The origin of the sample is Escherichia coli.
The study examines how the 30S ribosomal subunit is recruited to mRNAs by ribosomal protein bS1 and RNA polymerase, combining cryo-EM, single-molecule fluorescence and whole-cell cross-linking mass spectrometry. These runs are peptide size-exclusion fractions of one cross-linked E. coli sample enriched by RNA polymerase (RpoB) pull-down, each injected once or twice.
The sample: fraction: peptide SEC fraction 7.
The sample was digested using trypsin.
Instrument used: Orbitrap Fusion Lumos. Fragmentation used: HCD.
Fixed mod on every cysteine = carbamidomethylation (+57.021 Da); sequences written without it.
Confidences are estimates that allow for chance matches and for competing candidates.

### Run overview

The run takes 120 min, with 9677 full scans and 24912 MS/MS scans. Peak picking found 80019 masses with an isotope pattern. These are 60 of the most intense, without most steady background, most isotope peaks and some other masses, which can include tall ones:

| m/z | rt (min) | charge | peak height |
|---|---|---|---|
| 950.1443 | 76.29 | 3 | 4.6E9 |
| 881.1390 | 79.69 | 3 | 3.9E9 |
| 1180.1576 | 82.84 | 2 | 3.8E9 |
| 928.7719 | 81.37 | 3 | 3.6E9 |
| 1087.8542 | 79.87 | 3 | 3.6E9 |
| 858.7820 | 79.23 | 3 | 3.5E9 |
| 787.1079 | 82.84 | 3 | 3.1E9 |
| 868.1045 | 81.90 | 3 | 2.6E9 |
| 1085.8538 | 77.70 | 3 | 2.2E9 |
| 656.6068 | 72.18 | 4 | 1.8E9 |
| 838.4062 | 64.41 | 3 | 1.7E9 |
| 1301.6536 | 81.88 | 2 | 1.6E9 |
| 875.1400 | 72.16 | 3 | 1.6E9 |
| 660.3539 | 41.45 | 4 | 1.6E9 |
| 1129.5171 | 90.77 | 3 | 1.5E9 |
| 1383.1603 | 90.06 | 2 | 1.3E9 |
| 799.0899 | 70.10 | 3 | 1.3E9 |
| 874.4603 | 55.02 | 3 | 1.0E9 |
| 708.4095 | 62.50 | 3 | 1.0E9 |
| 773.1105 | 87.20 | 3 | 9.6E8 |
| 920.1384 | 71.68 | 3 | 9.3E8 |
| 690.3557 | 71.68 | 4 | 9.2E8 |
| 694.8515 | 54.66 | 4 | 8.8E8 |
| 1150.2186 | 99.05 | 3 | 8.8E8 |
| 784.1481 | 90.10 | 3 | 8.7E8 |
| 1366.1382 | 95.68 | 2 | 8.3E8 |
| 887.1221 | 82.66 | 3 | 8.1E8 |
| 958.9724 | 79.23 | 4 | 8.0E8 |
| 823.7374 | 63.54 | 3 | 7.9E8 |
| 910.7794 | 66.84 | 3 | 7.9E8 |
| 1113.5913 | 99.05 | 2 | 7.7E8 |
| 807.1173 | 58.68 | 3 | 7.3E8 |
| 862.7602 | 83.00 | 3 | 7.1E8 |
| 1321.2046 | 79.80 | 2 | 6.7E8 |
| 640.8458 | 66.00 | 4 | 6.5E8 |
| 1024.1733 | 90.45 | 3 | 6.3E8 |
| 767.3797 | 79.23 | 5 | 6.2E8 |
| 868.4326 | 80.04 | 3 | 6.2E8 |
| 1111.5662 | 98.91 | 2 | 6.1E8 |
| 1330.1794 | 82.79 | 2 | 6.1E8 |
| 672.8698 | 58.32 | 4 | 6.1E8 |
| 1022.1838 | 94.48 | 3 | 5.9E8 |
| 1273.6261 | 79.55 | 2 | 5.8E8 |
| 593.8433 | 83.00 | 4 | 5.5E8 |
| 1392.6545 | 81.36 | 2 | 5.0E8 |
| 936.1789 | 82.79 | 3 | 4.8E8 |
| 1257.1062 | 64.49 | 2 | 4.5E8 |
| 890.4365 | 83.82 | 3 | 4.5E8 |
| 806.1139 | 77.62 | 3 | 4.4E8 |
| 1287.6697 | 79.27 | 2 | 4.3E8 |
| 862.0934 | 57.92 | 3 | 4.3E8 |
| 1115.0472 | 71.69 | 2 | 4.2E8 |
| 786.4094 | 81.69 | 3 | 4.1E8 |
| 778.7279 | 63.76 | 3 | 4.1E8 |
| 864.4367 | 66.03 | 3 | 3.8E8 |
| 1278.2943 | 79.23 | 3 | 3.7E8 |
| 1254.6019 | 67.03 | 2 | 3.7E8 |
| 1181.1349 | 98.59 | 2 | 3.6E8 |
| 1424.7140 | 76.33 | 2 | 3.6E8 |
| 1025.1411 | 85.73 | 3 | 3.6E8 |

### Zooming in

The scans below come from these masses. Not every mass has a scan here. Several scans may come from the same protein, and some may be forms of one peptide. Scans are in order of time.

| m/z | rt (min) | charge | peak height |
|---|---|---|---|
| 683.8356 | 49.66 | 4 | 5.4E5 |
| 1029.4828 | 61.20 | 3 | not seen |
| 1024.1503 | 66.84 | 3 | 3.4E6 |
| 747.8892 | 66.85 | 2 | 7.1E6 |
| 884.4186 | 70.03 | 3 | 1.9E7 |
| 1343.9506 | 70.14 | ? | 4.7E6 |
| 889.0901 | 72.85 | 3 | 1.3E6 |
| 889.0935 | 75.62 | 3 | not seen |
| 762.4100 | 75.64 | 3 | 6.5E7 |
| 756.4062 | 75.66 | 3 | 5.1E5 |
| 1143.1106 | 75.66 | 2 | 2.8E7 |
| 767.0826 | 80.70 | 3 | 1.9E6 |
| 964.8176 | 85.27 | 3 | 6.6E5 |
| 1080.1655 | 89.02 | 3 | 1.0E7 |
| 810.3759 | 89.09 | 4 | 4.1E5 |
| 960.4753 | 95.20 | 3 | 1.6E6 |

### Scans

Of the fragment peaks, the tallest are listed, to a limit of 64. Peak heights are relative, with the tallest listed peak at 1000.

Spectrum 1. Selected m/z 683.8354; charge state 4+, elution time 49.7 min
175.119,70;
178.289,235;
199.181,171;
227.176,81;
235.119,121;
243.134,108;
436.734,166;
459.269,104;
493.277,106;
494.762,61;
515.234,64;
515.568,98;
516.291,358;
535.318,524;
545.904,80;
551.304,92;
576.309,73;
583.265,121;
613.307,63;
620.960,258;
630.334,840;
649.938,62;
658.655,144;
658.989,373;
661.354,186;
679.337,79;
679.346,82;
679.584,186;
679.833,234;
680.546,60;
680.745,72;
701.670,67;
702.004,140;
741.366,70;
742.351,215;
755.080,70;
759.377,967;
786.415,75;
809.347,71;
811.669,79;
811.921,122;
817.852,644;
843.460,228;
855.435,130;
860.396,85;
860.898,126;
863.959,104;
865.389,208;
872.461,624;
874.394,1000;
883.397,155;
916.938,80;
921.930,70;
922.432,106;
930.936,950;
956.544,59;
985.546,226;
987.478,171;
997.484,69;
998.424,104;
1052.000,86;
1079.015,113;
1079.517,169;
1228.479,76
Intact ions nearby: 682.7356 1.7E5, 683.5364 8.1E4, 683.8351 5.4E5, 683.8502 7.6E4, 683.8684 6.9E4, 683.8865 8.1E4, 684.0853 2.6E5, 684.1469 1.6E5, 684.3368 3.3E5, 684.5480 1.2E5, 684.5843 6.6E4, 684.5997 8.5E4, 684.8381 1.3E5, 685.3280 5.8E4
Match: HPEGEFSVDKGYACGLLLENGGNLR
Certainty: 0.99
Not ruled out: none in contention
From: Protein YdhQ (ydhQ, P77552)
Peak labels: 175.119 y1 | 459.269 y4 | 516.291 y5 | 630.334 y6 | 759.377 y7 | 872.461 y8 | 436.734 y8++ | 985.546 y9 | 493.277 y9++ | 679.346 y19+++ | 235.119 b2 | 883.397 b8 | 998.424 b9 | 817.852 b15++ | 874.394 b16++ | 583.265 b16+++ | 930.936 b17++ | 620.960 b17+++ | 987.478 b18++ | 658.655 b18+++ | 1052.000 b19++ | 701.670 b19+++ | 613.307 y6-NH3 | 741.366 y7-H2O | 742.351 y7-NH3 | 855.435 y8-NH3 | 865.389 b8-H2O | 921.930 b17-H2O++ | 679.337 prec-H2O++++ | 679.584 prec-NH3++++ | 199.181 int(LL-CO) | 227.176 int(LL) | 243.134 int(LE) | 679.833 prec-NH3++++ 13C | 702.004 b19+++ 13C | 922.432 b17-H2O++ 13C

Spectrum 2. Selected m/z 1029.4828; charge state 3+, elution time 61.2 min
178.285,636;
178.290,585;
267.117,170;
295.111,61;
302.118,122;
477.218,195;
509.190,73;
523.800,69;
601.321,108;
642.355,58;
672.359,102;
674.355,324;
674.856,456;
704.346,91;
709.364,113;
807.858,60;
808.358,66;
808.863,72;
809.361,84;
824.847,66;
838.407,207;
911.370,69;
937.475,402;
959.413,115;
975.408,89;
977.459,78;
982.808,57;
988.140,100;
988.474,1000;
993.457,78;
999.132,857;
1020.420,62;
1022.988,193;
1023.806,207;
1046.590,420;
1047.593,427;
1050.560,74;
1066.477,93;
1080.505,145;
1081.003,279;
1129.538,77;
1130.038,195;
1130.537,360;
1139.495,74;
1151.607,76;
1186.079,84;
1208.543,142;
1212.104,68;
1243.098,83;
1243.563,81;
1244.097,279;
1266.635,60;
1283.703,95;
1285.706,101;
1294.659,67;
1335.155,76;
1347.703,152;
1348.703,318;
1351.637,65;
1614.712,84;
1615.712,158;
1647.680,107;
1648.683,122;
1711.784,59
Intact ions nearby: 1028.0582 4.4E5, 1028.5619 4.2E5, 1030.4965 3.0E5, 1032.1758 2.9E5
Match: ASDTLLAGGTM(ox)NNLGGEDSDTIVENGSIYR
Certainty: 0.90
Not ruled out: none in contention
From: Protein YdhQ (ydhQ, P77552)
Peak labels: 709.364 y6 | 838.407 y7 | 937.475 y8 | 1050.560 y9 | 1151.607 y10 | 1266.635 y11 | 1711.784 y16 | 1243.563 y24++ | 601.321 b6 | 672.359 b7 | 1023.806 prec-NH3+++

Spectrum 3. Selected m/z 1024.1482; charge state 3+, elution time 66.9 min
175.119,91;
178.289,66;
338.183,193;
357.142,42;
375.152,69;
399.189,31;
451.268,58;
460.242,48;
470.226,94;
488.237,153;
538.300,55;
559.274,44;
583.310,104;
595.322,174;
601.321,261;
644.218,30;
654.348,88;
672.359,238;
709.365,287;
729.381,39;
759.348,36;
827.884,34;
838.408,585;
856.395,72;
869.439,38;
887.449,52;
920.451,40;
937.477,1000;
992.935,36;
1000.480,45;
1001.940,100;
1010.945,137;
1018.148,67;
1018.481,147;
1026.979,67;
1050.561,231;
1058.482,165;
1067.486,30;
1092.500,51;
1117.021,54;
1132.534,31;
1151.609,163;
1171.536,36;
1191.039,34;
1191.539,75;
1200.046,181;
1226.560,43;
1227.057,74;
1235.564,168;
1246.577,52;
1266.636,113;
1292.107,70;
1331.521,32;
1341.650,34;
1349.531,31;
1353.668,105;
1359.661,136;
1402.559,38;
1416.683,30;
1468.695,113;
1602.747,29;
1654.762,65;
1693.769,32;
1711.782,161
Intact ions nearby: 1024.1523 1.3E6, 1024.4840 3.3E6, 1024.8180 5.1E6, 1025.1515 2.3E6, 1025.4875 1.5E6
Compared with scan 2, the neutral mass is about 16.00 Da lighter. The peaks in common include scan 2's b7, y6, y7, y8, y9, y10, y11 and y16. Shifted by that mass, divided by the ion's charge: scan 2's y24++ to 1235.564.
Match: ASDTLLAGGTMNNLGGEDSDTIVENGSIYR
Certainty: 0.99
Not ruled out: none in contention
From: Protein YdhQ (ydhQ, P77552)
Peak labels: 175.119 y1 | 338.183 y2 | 451.268 y3 | 538.300 y4 | 595.322 y5 | 709.365 y6 | 838.408 y7 | 937.477 y8 | 1050.561 y9 | 1151.609 y10 | 1266.636 y11 | 1353.668 y12 | 1468.695 y13 | 1654.762 y15 | 827.884 y15++ | 1711.782 y16 | 856.395 y16++ | 1026.979 y19++ | 1092.500 y20++ | 1171.536 y22++ | 1200.046 y23++ | 1235.564 y24++ | 1292.107 y25++ | 375.152 b4 | 488.237 b5 | 601.321 b6 | 672.359 b7 | 729.381 b8 | 887.449 b10 | 1018.481 b11 | 1132.534 b12 | 1246.577 b13 | 1359.661 b14 | 1416.683 b15 | 1602.747 b17 | 920.451 y8-NH3 | 1693.769 y16-H2O | 1191.039 y23-H2O++ | 1191.539 y23-NH3++ | 1226.560 y24-H2O++ | 1227.057 y24-NH3++ | 357.142 b4-H2O | 470.226 b5-H2O | 583.310 b6-H2O | 654.348 b7-H2O | 869.439 b10-H2O | 1000.480 b11-H2O | 1341.650 b14-H2O | 460.242 a5 | 1018.148 prec-H2O+++

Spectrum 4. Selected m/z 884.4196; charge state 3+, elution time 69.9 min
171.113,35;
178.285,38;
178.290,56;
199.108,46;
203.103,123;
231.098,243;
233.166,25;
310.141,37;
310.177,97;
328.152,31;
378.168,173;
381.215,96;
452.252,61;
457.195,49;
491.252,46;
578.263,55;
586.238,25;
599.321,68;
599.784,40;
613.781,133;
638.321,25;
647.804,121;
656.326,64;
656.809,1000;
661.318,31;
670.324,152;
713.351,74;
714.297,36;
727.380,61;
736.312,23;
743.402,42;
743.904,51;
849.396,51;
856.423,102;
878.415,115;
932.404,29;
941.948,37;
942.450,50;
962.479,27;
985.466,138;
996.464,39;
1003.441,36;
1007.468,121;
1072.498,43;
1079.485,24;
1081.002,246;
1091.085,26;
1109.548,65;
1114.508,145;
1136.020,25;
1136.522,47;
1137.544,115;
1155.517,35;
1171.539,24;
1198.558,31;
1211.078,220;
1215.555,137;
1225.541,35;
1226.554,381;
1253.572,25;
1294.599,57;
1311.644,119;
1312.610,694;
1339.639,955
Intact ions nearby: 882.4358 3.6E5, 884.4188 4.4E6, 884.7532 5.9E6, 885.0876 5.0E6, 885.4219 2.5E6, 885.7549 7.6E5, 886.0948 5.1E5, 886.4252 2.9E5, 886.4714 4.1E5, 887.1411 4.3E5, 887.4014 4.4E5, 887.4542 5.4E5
Match: TEFLFMDRDALPTEEEQFAAYK
Certainty: 0.99
Not ruled out: none in contention
From: Phosphoenolpyruvate-protein phosphotransferase (ptsI, P08839)
Peak labels: 310.177 y2 | 381.215 y3 | 452.252 y4 | 599.321 y5 | 727.380 y6 | 856.423 y7 | 985.466 y8 | 1114.508 y9 | 1215.555 y10 | 1312.610 y11 | 656.809 y11++ | 713.351 y12++ | 941.948 y16++ | 1007.468 y17++ | 1081.002 y18++ | 1137.544 y19++ | 1211.078 y20++ | 231.098 b2 | 378.168 b3 | 491.252 b4 | 638.321 b5 | 1155.517 b9 | 578.263 b9++ | 1226.554 b10 | 613.781 b10++ | 1339.639 b11 | 670.324 b11++ | 1136.020 b19++ | 1171.539 b20++ | 1294.599 y11-H2O | 647.804 y11-H2O++ | 1072.498 y18-NH3++ | 661.318 b11-H2O++ | 203.103 a2 | 1198.558 a10 | 1311.644 a11 | 878.415 prec-H2O+++ | 171.113 int(PT-CO) | 199.108 int(PT) | 310.141 int(PTE-H2O) | 328.152 int(PTE) | 457.195 int(PTEE) | 586.238 int(PTEEE) | 714.297 int(PTEEEQ) | 942.450 y16++ 13C | 1136.522 b19++ 13C

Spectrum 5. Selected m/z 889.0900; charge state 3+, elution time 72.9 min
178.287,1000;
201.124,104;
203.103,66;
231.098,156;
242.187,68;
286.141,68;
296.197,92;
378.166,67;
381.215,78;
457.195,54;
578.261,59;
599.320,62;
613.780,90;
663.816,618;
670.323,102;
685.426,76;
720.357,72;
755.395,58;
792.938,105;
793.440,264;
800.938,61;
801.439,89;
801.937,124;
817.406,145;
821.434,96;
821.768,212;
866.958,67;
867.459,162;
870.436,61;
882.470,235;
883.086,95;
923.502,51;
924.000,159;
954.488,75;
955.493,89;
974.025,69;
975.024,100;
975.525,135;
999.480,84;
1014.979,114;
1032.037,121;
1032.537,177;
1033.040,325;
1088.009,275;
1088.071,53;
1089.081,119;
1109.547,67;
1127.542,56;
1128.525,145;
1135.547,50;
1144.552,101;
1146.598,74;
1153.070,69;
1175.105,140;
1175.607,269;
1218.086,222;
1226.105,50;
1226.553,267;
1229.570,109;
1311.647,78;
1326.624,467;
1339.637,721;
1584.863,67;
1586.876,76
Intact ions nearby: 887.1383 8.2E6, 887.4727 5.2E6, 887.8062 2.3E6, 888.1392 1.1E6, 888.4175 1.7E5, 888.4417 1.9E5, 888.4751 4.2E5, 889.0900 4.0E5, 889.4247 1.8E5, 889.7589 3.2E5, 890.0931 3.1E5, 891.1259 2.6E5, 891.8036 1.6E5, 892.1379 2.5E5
Relative to scan 4, this peptide measures about 14.01 Da heavier. The peaks in common include scan 4's b3, b9++, b10, b10++, b11, b11++, y3 and y5. Shifted by that mass: that scan's y7 to 870.436, y8 to 999.480, y9 to 1128.525, y10 to 1229.570, y11 to 1326.624.
Match: TEFLFMDRDALPTEEE(me)QFAAYK
Certainty: 0.85
Not ruled out: none in contention
From: Phosphoenolpyruvate-protein phosphotransferase (ptsI, P08839)
Peak labels: 381.215 y3 | 599.320 y5 | 870.436 y7 | 999.480 y8 | 1128.525 y9 | 1229.570 y10 | 1326.624 y11 | 663.816 y11++ | 720.357 y12++ | 1088.009 y18++ | 1144.552 y19++ | 1218.086 y20++ | 231.098 b2 | 378.166 b3 | 578.261 b9++ | 1226.553 b10 | 613.780 b10++ | 1339.637 b11 | 670.323 b11++ | 1135.547 y19-H2O++ | 203.103 a2 | 1311.647 a11 | 883.086 prec-H2O+++ | 457.195 int(PTEE)

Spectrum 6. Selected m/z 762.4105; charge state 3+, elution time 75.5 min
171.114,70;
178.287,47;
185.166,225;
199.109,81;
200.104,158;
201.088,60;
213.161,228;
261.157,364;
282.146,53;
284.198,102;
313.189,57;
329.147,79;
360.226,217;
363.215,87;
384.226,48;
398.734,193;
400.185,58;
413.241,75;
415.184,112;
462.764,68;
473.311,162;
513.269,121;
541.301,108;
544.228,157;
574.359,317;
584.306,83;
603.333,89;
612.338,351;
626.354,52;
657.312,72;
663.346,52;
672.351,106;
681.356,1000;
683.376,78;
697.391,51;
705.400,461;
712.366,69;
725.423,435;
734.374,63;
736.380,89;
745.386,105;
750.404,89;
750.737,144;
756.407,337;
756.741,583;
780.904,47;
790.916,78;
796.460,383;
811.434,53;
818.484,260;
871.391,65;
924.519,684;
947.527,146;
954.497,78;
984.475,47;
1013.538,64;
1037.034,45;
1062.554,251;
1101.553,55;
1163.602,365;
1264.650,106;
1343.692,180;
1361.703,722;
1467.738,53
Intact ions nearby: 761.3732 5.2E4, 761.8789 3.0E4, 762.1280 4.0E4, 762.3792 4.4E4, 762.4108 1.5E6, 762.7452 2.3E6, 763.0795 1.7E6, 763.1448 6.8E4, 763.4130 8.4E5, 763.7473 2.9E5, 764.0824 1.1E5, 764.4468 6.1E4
Match: VLAEQALAQPTTDELMTLVNK
Certainty: 0.99
Not ruled out: none in contention
From: Phosphoenolpyruvate-protein phosphotransferase (ptsI, P08839)
Peak labels: 261.157 y2 | 360.226 y3 | 473.311 y4 | 574.359 y5 | 705.400 y6 | 818.484 y7 | 947.527 y8 | 1062.554 y9 | 1163.602 y10 | 1264.650 y11 | 1361.703 y12 | 681.356 y12++ | 745.386 y13++ | 780.904 y14++ | 1037.034 y19++ | 213.161 b2 | 284.198 b3 | 413.241 b4 | 541.301 b5 | 612.338 b6 | 725.423 b7 | 796.460 b8 | 924.519 b9 | 1467.738 b14 | 1343.692 y12-H2O | 672.351 y12-H2O++ | 736.380 y13-H2O++ | 185.166 a2 | 756.407 prec-H2O+++ | 756.741 prec-NH3+++ | 171.114 int(PT-CO) | 199.109 int(PT) | 200.104 int(QA) | 201.088 int(AE) | 313.189 int(QAL) | 329.147 int(AEQ) | 384.226 int(QALA) | 400.185 int(AEQA) | 415.184 int(PTTD) | 544.228 int(PTTDE) | 657.312 int(PTTDEL)

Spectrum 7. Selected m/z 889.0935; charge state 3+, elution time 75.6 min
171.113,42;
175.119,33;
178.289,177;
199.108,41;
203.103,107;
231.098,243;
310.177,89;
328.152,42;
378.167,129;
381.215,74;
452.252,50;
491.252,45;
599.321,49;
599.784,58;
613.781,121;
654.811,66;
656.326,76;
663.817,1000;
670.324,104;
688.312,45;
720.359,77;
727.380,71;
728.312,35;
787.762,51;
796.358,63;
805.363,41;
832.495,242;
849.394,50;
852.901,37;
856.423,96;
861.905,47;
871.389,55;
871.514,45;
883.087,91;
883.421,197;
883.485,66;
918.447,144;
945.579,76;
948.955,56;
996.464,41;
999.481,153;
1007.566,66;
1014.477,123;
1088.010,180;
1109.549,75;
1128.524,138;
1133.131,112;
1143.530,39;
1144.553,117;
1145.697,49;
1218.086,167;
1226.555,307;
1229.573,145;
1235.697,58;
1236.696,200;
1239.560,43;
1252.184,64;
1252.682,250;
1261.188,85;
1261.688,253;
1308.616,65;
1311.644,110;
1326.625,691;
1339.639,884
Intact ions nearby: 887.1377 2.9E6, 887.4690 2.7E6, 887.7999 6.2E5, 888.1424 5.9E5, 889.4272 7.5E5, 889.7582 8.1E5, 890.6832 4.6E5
The same precursor as scan 5, but 3 min later. A modification may sit on another residue here, which would move the fragments between the two sites. Recurring here: scan 5's y9, y10, y11, y11++, y12++, y18++, y19++ and y20++.
Match: TEFLFMDRDALPTEE(me)EQFAAYK
Certainty: 0.85
Not ruled out: none in contention
From: Phosphoenolpyruvate-protein phosphotransferase (ptsI, P08839)
Peak labels: 310.177 y2 | 381.215 y3 | 452.252 y4 | 599.321 y5 | 727.380 y6 | 856.423 y7 | 999.481 y8 | 1128.524 y9 | 1229.573 y10 | 1326.625 y11 | 663.817 y11++ | 720.359 y12++ | 948.955 y16++ | 1014.477 y17++ | 1088.010 y18++ | 1144.553 y19++ | 1218.086 y20++ | 231.098 b2 | 378.167 b3 | 491.252 b4 | 1226.555 b10 | 613.781 b10++ | 1339.639 b11 | 670.324 b11++ | 1308.616 y11-H2O | 654.811 y11-H2O++ | 203.103 a2 | 1311.644 a11 | 883.087 prec-H2O+++ | 883.421 prec-NH3+++ | 171.113 int(PT-CO) | 199.108 int(PT) | 328.152 int(PTE) | 728.312 int(PTEE(me)EQ)

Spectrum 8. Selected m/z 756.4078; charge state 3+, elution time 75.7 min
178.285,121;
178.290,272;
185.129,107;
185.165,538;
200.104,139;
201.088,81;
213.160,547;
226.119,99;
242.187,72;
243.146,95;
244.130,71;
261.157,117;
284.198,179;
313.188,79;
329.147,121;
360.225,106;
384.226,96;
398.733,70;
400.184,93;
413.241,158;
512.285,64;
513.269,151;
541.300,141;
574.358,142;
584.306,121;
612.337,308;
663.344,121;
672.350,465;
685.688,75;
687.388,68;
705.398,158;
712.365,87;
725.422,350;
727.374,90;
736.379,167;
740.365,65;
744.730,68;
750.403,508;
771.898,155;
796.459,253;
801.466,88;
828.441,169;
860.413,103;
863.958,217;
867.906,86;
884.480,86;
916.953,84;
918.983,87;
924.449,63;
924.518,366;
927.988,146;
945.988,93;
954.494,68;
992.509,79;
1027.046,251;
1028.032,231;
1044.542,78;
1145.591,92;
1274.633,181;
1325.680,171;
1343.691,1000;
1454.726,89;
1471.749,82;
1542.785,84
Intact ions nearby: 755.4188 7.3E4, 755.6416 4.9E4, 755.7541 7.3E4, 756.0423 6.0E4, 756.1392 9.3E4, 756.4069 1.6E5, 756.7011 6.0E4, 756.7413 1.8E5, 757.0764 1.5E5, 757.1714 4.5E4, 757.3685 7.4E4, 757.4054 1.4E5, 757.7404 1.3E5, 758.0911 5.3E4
Match: VLAEQALAQPTTD(-h2o)ELMTLVNK
Certainty: 0.45
Not ruled out: VLAEQALAQPTTDE(-h2o)LMTLVNK - 0.30; VLAEQALAQPTT(-h2o)DELMTLVNK - 0.05
From: Phosphoenolpyruvate-protein phosphotransferase (ptsI, P08839)
Peak labels, assuming the first: 261.157 y2 | 360.225 y3 | 574.358 y5 | 705.398 y6 | 1044.542 y9 | 1145.591 y10 | 1343.691 y12 | 672.350 y12++ | 1471.749 y13 | 736.379 y13++ | 1542.785 y14 | 771.898 y14++ | 828.441 y15++ | 863.958 y16++ | 927.988 y17++ | 992.509 y18++ | 1028.032 y19++ | 685.688 y19+++ | 213.160 b2 | 284.198 b3 | 413.241 b4 | 541.300 b5 | 612.337 b6 | 725.422 b7 | 796.459 b8 | 924.518 b9 | 243.146 y2-H2O | 244.130 y2-NH3 | 687.388 y6-H2O | 1325.680 y12-H2O | 663.344 y12-H2O++ | 1454.726 y13-NH3 | 727.374 y13-H2O++ | 918.983 y17-H2O++ | 185.165 a2 | 750.403 prec-H2O+++ | 185.129 int(LA) | 200.104 int(QA) | 201.088 int(AE) | 226.119 int(QP) | 313.188 int(QAL) | 329.147 int(AEQ) | 384.226 int(QALA) | 400.184 int(AEQA)

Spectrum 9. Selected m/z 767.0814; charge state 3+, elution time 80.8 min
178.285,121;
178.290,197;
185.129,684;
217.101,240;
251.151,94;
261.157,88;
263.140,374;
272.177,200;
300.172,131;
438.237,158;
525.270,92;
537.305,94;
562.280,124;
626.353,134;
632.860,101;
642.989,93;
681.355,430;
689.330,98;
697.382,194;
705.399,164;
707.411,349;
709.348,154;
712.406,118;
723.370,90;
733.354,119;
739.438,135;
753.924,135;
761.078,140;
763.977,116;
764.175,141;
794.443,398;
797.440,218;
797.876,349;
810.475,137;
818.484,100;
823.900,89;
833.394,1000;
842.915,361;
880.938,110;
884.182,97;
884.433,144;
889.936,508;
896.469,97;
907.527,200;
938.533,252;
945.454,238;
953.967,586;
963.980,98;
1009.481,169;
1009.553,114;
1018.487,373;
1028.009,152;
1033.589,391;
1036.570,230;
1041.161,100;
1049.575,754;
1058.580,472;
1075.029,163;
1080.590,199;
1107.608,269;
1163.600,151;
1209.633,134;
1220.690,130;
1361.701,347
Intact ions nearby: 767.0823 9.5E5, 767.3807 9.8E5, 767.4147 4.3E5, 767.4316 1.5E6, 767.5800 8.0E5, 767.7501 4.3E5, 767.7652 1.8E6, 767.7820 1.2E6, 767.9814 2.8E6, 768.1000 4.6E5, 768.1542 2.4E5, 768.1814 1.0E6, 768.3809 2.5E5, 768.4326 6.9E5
Match: VLAE(me)QALAQPTTDELMTLVNK
Certainty: 0.35
Not ruled out: none in contention
From: Phosphoenolpyruvate-protein phosphotransferase (ptsI, P08839), if the peptide is right
Peak labels: 261.157 y2 | 705.399 y6 | 818.484 y7 | 1163.600 y10 | 1361.701 y12 | 681.355 y12++ | 626.353 b6 | 739.438 b7 | 810.475 b8 | 938.533 b9 | 537.305 b5-H2O | 761.078 prec-H2O+++

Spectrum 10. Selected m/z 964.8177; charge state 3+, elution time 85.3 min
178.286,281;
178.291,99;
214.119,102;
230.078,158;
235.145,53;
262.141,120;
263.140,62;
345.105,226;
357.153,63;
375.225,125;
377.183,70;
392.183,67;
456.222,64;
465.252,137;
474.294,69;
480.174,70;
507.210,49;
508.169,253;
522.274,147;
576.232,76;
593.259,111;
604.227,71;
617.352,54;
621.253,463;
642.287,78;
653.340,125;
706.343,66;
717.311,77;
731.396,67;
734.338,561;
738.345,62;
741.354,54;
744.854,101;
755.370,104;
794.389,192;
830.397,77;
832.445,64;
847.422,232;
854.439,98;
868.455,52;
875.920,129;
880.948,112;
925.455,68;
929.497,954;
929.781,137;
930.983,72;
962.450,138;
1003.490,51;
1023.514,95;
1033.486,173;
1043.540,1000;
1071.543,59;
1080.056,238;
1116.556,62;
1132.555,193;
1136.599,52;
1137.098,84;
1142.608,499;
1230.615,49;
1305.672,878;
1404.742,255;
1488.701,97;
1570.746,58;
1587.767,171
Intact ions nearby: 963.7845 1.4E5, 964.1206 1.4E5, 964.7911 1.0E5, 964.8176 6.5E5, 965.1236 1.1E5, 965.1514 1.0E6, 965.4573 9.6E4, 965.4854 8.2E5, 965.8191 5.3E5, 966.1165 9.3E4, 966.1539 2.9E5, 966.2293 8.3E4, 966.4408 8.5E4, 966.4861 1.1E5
Match: NDDYLILDAVNNQVYVNPTNE(me)VIDK
Certainty: 0.90
Not ruled out: none in contention
From: Phosphoenolpyruvate-protein phosphotransferase (ptsI, P08839)
Peak labels: 262.141 y2 | 375.225 y3 | 474.294 y4 | 617.352 y5 | 731.396 y6 | 832.445 y7 | 929.497 y8 | 465.252 y8++ | 1043.540 y9 | 522.274 y9++ | 1142.608 y10 | 1305.672 y11 | 653.340 y11++ | 1404.742 y12 | 880.948 y15++ | 1023.514 y18++ | 1080.056 y19++ | 1136.599 y20++ | 230.078 b2 | 345.105 b3 | 508.169 b4 | 621.253 b5 | 734.338 b6 | 847.422 b7 | 962.450 b8 | 1033.486 b9 | 1132.555 b10 | 1488.701 b13 | 1587.767 b14 | 1071.543 y19-NH3++ | 604.227 b5-NH3 | 717.311 b6-NH3 | 830.397 b7-NH3 | 1570.746 b14-NH3 | 480.174 a4 | 593.259 a5 | 706.343 a6 | 214.119 int(VN) | 235.145 int(VY-CO) | 263.140 int(VY) | 357.153 int(NNQ) | 377.183 int(YVN) | 392.183 int(DYL) | 456.222 int(VNNQ) | 507.210 int(DDYL) | 1137.098 y20++ 13C

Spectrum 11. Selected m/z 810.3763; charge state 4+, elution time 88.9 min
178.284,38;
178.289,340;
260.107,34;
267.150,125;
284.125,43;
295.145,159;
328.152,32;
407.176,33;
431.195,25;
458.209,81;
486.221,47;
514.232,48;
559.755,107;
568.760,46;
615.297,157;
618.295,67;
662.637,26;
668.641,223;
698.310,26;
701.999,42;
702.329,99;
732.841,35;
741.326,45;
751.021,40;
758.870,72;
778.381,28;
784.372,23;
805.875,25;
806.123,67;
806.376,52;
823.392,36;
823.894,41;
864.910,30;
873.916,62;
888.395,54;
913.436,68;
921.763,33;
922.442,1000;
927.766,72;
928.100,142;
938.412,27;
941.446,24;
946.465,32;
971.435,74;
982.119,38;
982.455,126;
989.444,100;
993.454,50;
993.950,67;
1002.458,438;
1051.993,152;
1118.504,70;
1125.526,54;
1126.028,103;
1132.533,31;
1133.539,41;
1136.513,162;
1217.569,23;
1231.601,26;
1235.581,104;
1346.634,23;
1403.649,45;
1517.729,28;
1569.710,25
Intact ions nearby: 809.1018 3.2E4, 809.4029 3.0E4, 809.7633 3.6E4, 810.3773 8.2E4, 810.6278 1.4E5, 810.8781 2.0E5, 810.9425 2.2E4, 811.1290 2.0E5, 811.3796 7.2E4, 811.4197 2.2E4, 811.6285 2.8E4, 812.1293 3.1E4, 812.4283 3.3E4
Match: FFYPADFTFVCPTELGDVADHYEELQK
Certainty: 0.99
Not ruled out: none in contention
From: Alkyl hydroperoxide reductase C (ahpC, P0AE10)
Peak labels: 946.465 y7 | 1132.533 y9 | 1231.601 y10 | 1346.634 y11 | 1403.649 y12 | 702.329 y12++ | 758.870 y13++ | 823.392 y14++ | 873.916 y15++ | 922.442 y16++ | 615.297 y16+++ | 1002.458 y17++ | 668.641 y17+++ | 1051.993 y18++ | 1125.526 y19++ | 784.372 y20+++ | 927.766 y24+++ | 982.119 y25+++ | 295.145 b2 | 458.209 b3 | 741.326 b6 | 888.395 b7 | 989.444 b8 | 1136.513 b9 | 1235.581 b10 | 864.910 y15-H2O++ | 913.436 y16-H2O++ | 993.454 y17-H2O++ | 993.950 y17-NH3++ | 971.435 b8-H2O | 1118.504 b9-H2O | 1217.569 b10-H2O | 267.150 a2 | 805.875 prec-H2O++++ | 806.123 prec-NH3++++ | 260.107 int(VC) | 284.125 int(PAD) | 328.152 int(PTE) | 407.176 int(FVC) | 431.195 int(PADF) | 806.376 prec-NH3++++ 13C | 823.894 y14++ 13C | 928.100 y24+++ 13C | 982.455 y25+++ 13C | 1126.028 y19++ 13C | 1133.539 y9 13C

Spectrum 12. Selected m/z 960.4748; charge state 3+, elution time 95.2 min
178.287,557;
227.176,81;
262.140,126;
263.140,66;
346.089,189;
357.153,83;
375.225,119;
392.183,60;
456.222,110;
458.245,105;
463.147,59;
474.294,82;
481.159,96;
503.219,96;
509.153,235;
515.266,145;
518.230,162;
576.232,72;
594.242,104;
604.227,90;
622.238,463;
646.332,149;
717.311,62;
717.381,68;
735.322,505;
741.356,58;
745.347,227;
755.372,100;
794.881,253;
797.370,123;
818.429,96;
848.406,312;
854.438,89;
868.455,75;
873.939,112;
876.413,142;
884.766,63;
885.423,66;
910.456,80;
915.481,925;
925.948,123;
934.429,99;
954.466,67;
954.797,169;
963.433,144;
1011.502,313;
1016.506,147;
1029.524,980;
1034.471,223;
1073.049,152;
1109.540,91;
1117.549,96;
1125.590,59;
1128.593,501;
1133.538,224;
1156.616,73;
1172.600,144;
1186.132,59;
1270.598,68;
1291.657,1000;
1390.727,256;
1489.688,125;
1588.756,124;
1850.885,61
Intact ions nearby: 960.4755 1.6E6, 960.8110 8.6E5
Against scan 10, this peptide measures about 13.03 Da lighter. Recurring here: that scan's y2, y3 and y4.
Match: N(deam)DDYLILDAVNNQVYVNPTNEVIDK
Certainty: 0.99
Not ruled out: none in contention
From: Phosphoenolpyruvate-protein phosphotransferase (ptsI, P08839)
Peak labels: 262.140 y2 | 375.225 y3 | 474.294 y4 | 717.381 y6 | 818.429 y7 | 915.481 y8 | 458.245 y8++ | 1029.524 y9 | 515.266 y9++ | 1128.593 y10 | 1291.657 y11 | 646.332 y11++ | 1390.727 y12 | 873.939 y15++ | 1016.506 y18++ | 1073.049 y19++ | 1186.132 y21++ | 346.089 b3 | 509.153 b4 | 622.238 b5 | 735.322 b6 | 848.406 b7 | 963.433 b8 | 1034.471 b9 | 1133.538 b10 | 1489.688 b13 | 1588.756 b14 | 1850.885 b16 | 604.227 b5-H2O | 717.311 b6-H2O | 481.159 a4 | 594.242 a5 | 954.466 prec-H2O+++ | 954.797 prec-NH3+++ | 227.176 int(LI) | 263.140 int(VY) | 357.153 int(NNQ) | 392.183 int(DYL) | 456.222 int(VNNQ)

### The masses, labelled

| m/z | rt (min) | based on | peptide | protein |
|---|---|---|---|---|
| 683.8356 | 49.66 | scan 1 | HPEGEFSVDKGYACGLLLENGGNLR | ydhQ |
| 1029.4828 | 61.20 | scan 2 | ASDTLLAGGTM(ox)NNLGGEDSDTIVENGSIYR | ydhQ |
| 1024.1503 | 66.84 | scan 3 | ASDTLLAGGTMNNLGGEDSDTIVENGSIYR | ydhQ |
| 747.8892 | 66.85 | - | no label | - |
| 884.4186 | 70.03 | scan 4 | TEFLFMDRDALPTEEEQFAAYK | ptsI |
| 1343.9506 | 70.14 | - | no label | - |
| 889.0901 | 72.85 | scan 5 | TEFLFMDRDALPTEEE(me)QFAAYK | ptsI |
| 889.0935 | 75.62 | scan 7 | TEFLFMDRDALPTEE(me)EQFAAYK | ptsI |
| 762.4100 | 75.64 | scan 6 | VLAEQALAQPTTDELMTLVNK | ptsI |
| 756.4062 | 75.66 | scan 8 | VLAEQALAQPTTD(-h2o)ELMTLVNK (site uncertain) | ptsI |
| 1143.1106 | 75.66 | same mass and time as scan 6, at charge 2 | VLAEQALAQPTTDELMTLVNK | ptsI |
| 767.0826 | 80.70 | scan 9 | VLAE(me)QALAQPTTDELMTLVNK (only a guess) | ptsI, if the peptide is right |
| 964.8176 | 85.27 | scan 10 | NDDYLILDAVNNQVYVNPTNE(me)VIDK | ptsI |
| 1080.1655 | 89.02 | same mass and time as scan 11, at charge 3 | FFYPADFTFVCPTELGDVADHYEELQK | ahpC |
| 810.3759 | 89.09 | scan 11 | FFYPADFTFVCPTELGDVADHYEELQK | ahpC |
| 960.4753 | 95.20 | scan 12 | N(deam)DDYLILDAVNNQVYVNPTNEVIDK | ptsI |

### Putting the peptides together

- Scans 1, 2 and 3: 2 peptides of Protein YdhQ (ydhQ, P77552). These scans cover residues 102-126 and 186-215 of its 418 residues.
- Scans 4, 5, 6, 7, 8, 10 and 12: 3 peptides of Phosphoenolpyruvate-protein phosphotransferase (ptsI, P08839). These scans cover residues 214-238, 297-318 and 547-567 of its 575 residues. Scan 9 may belong here too.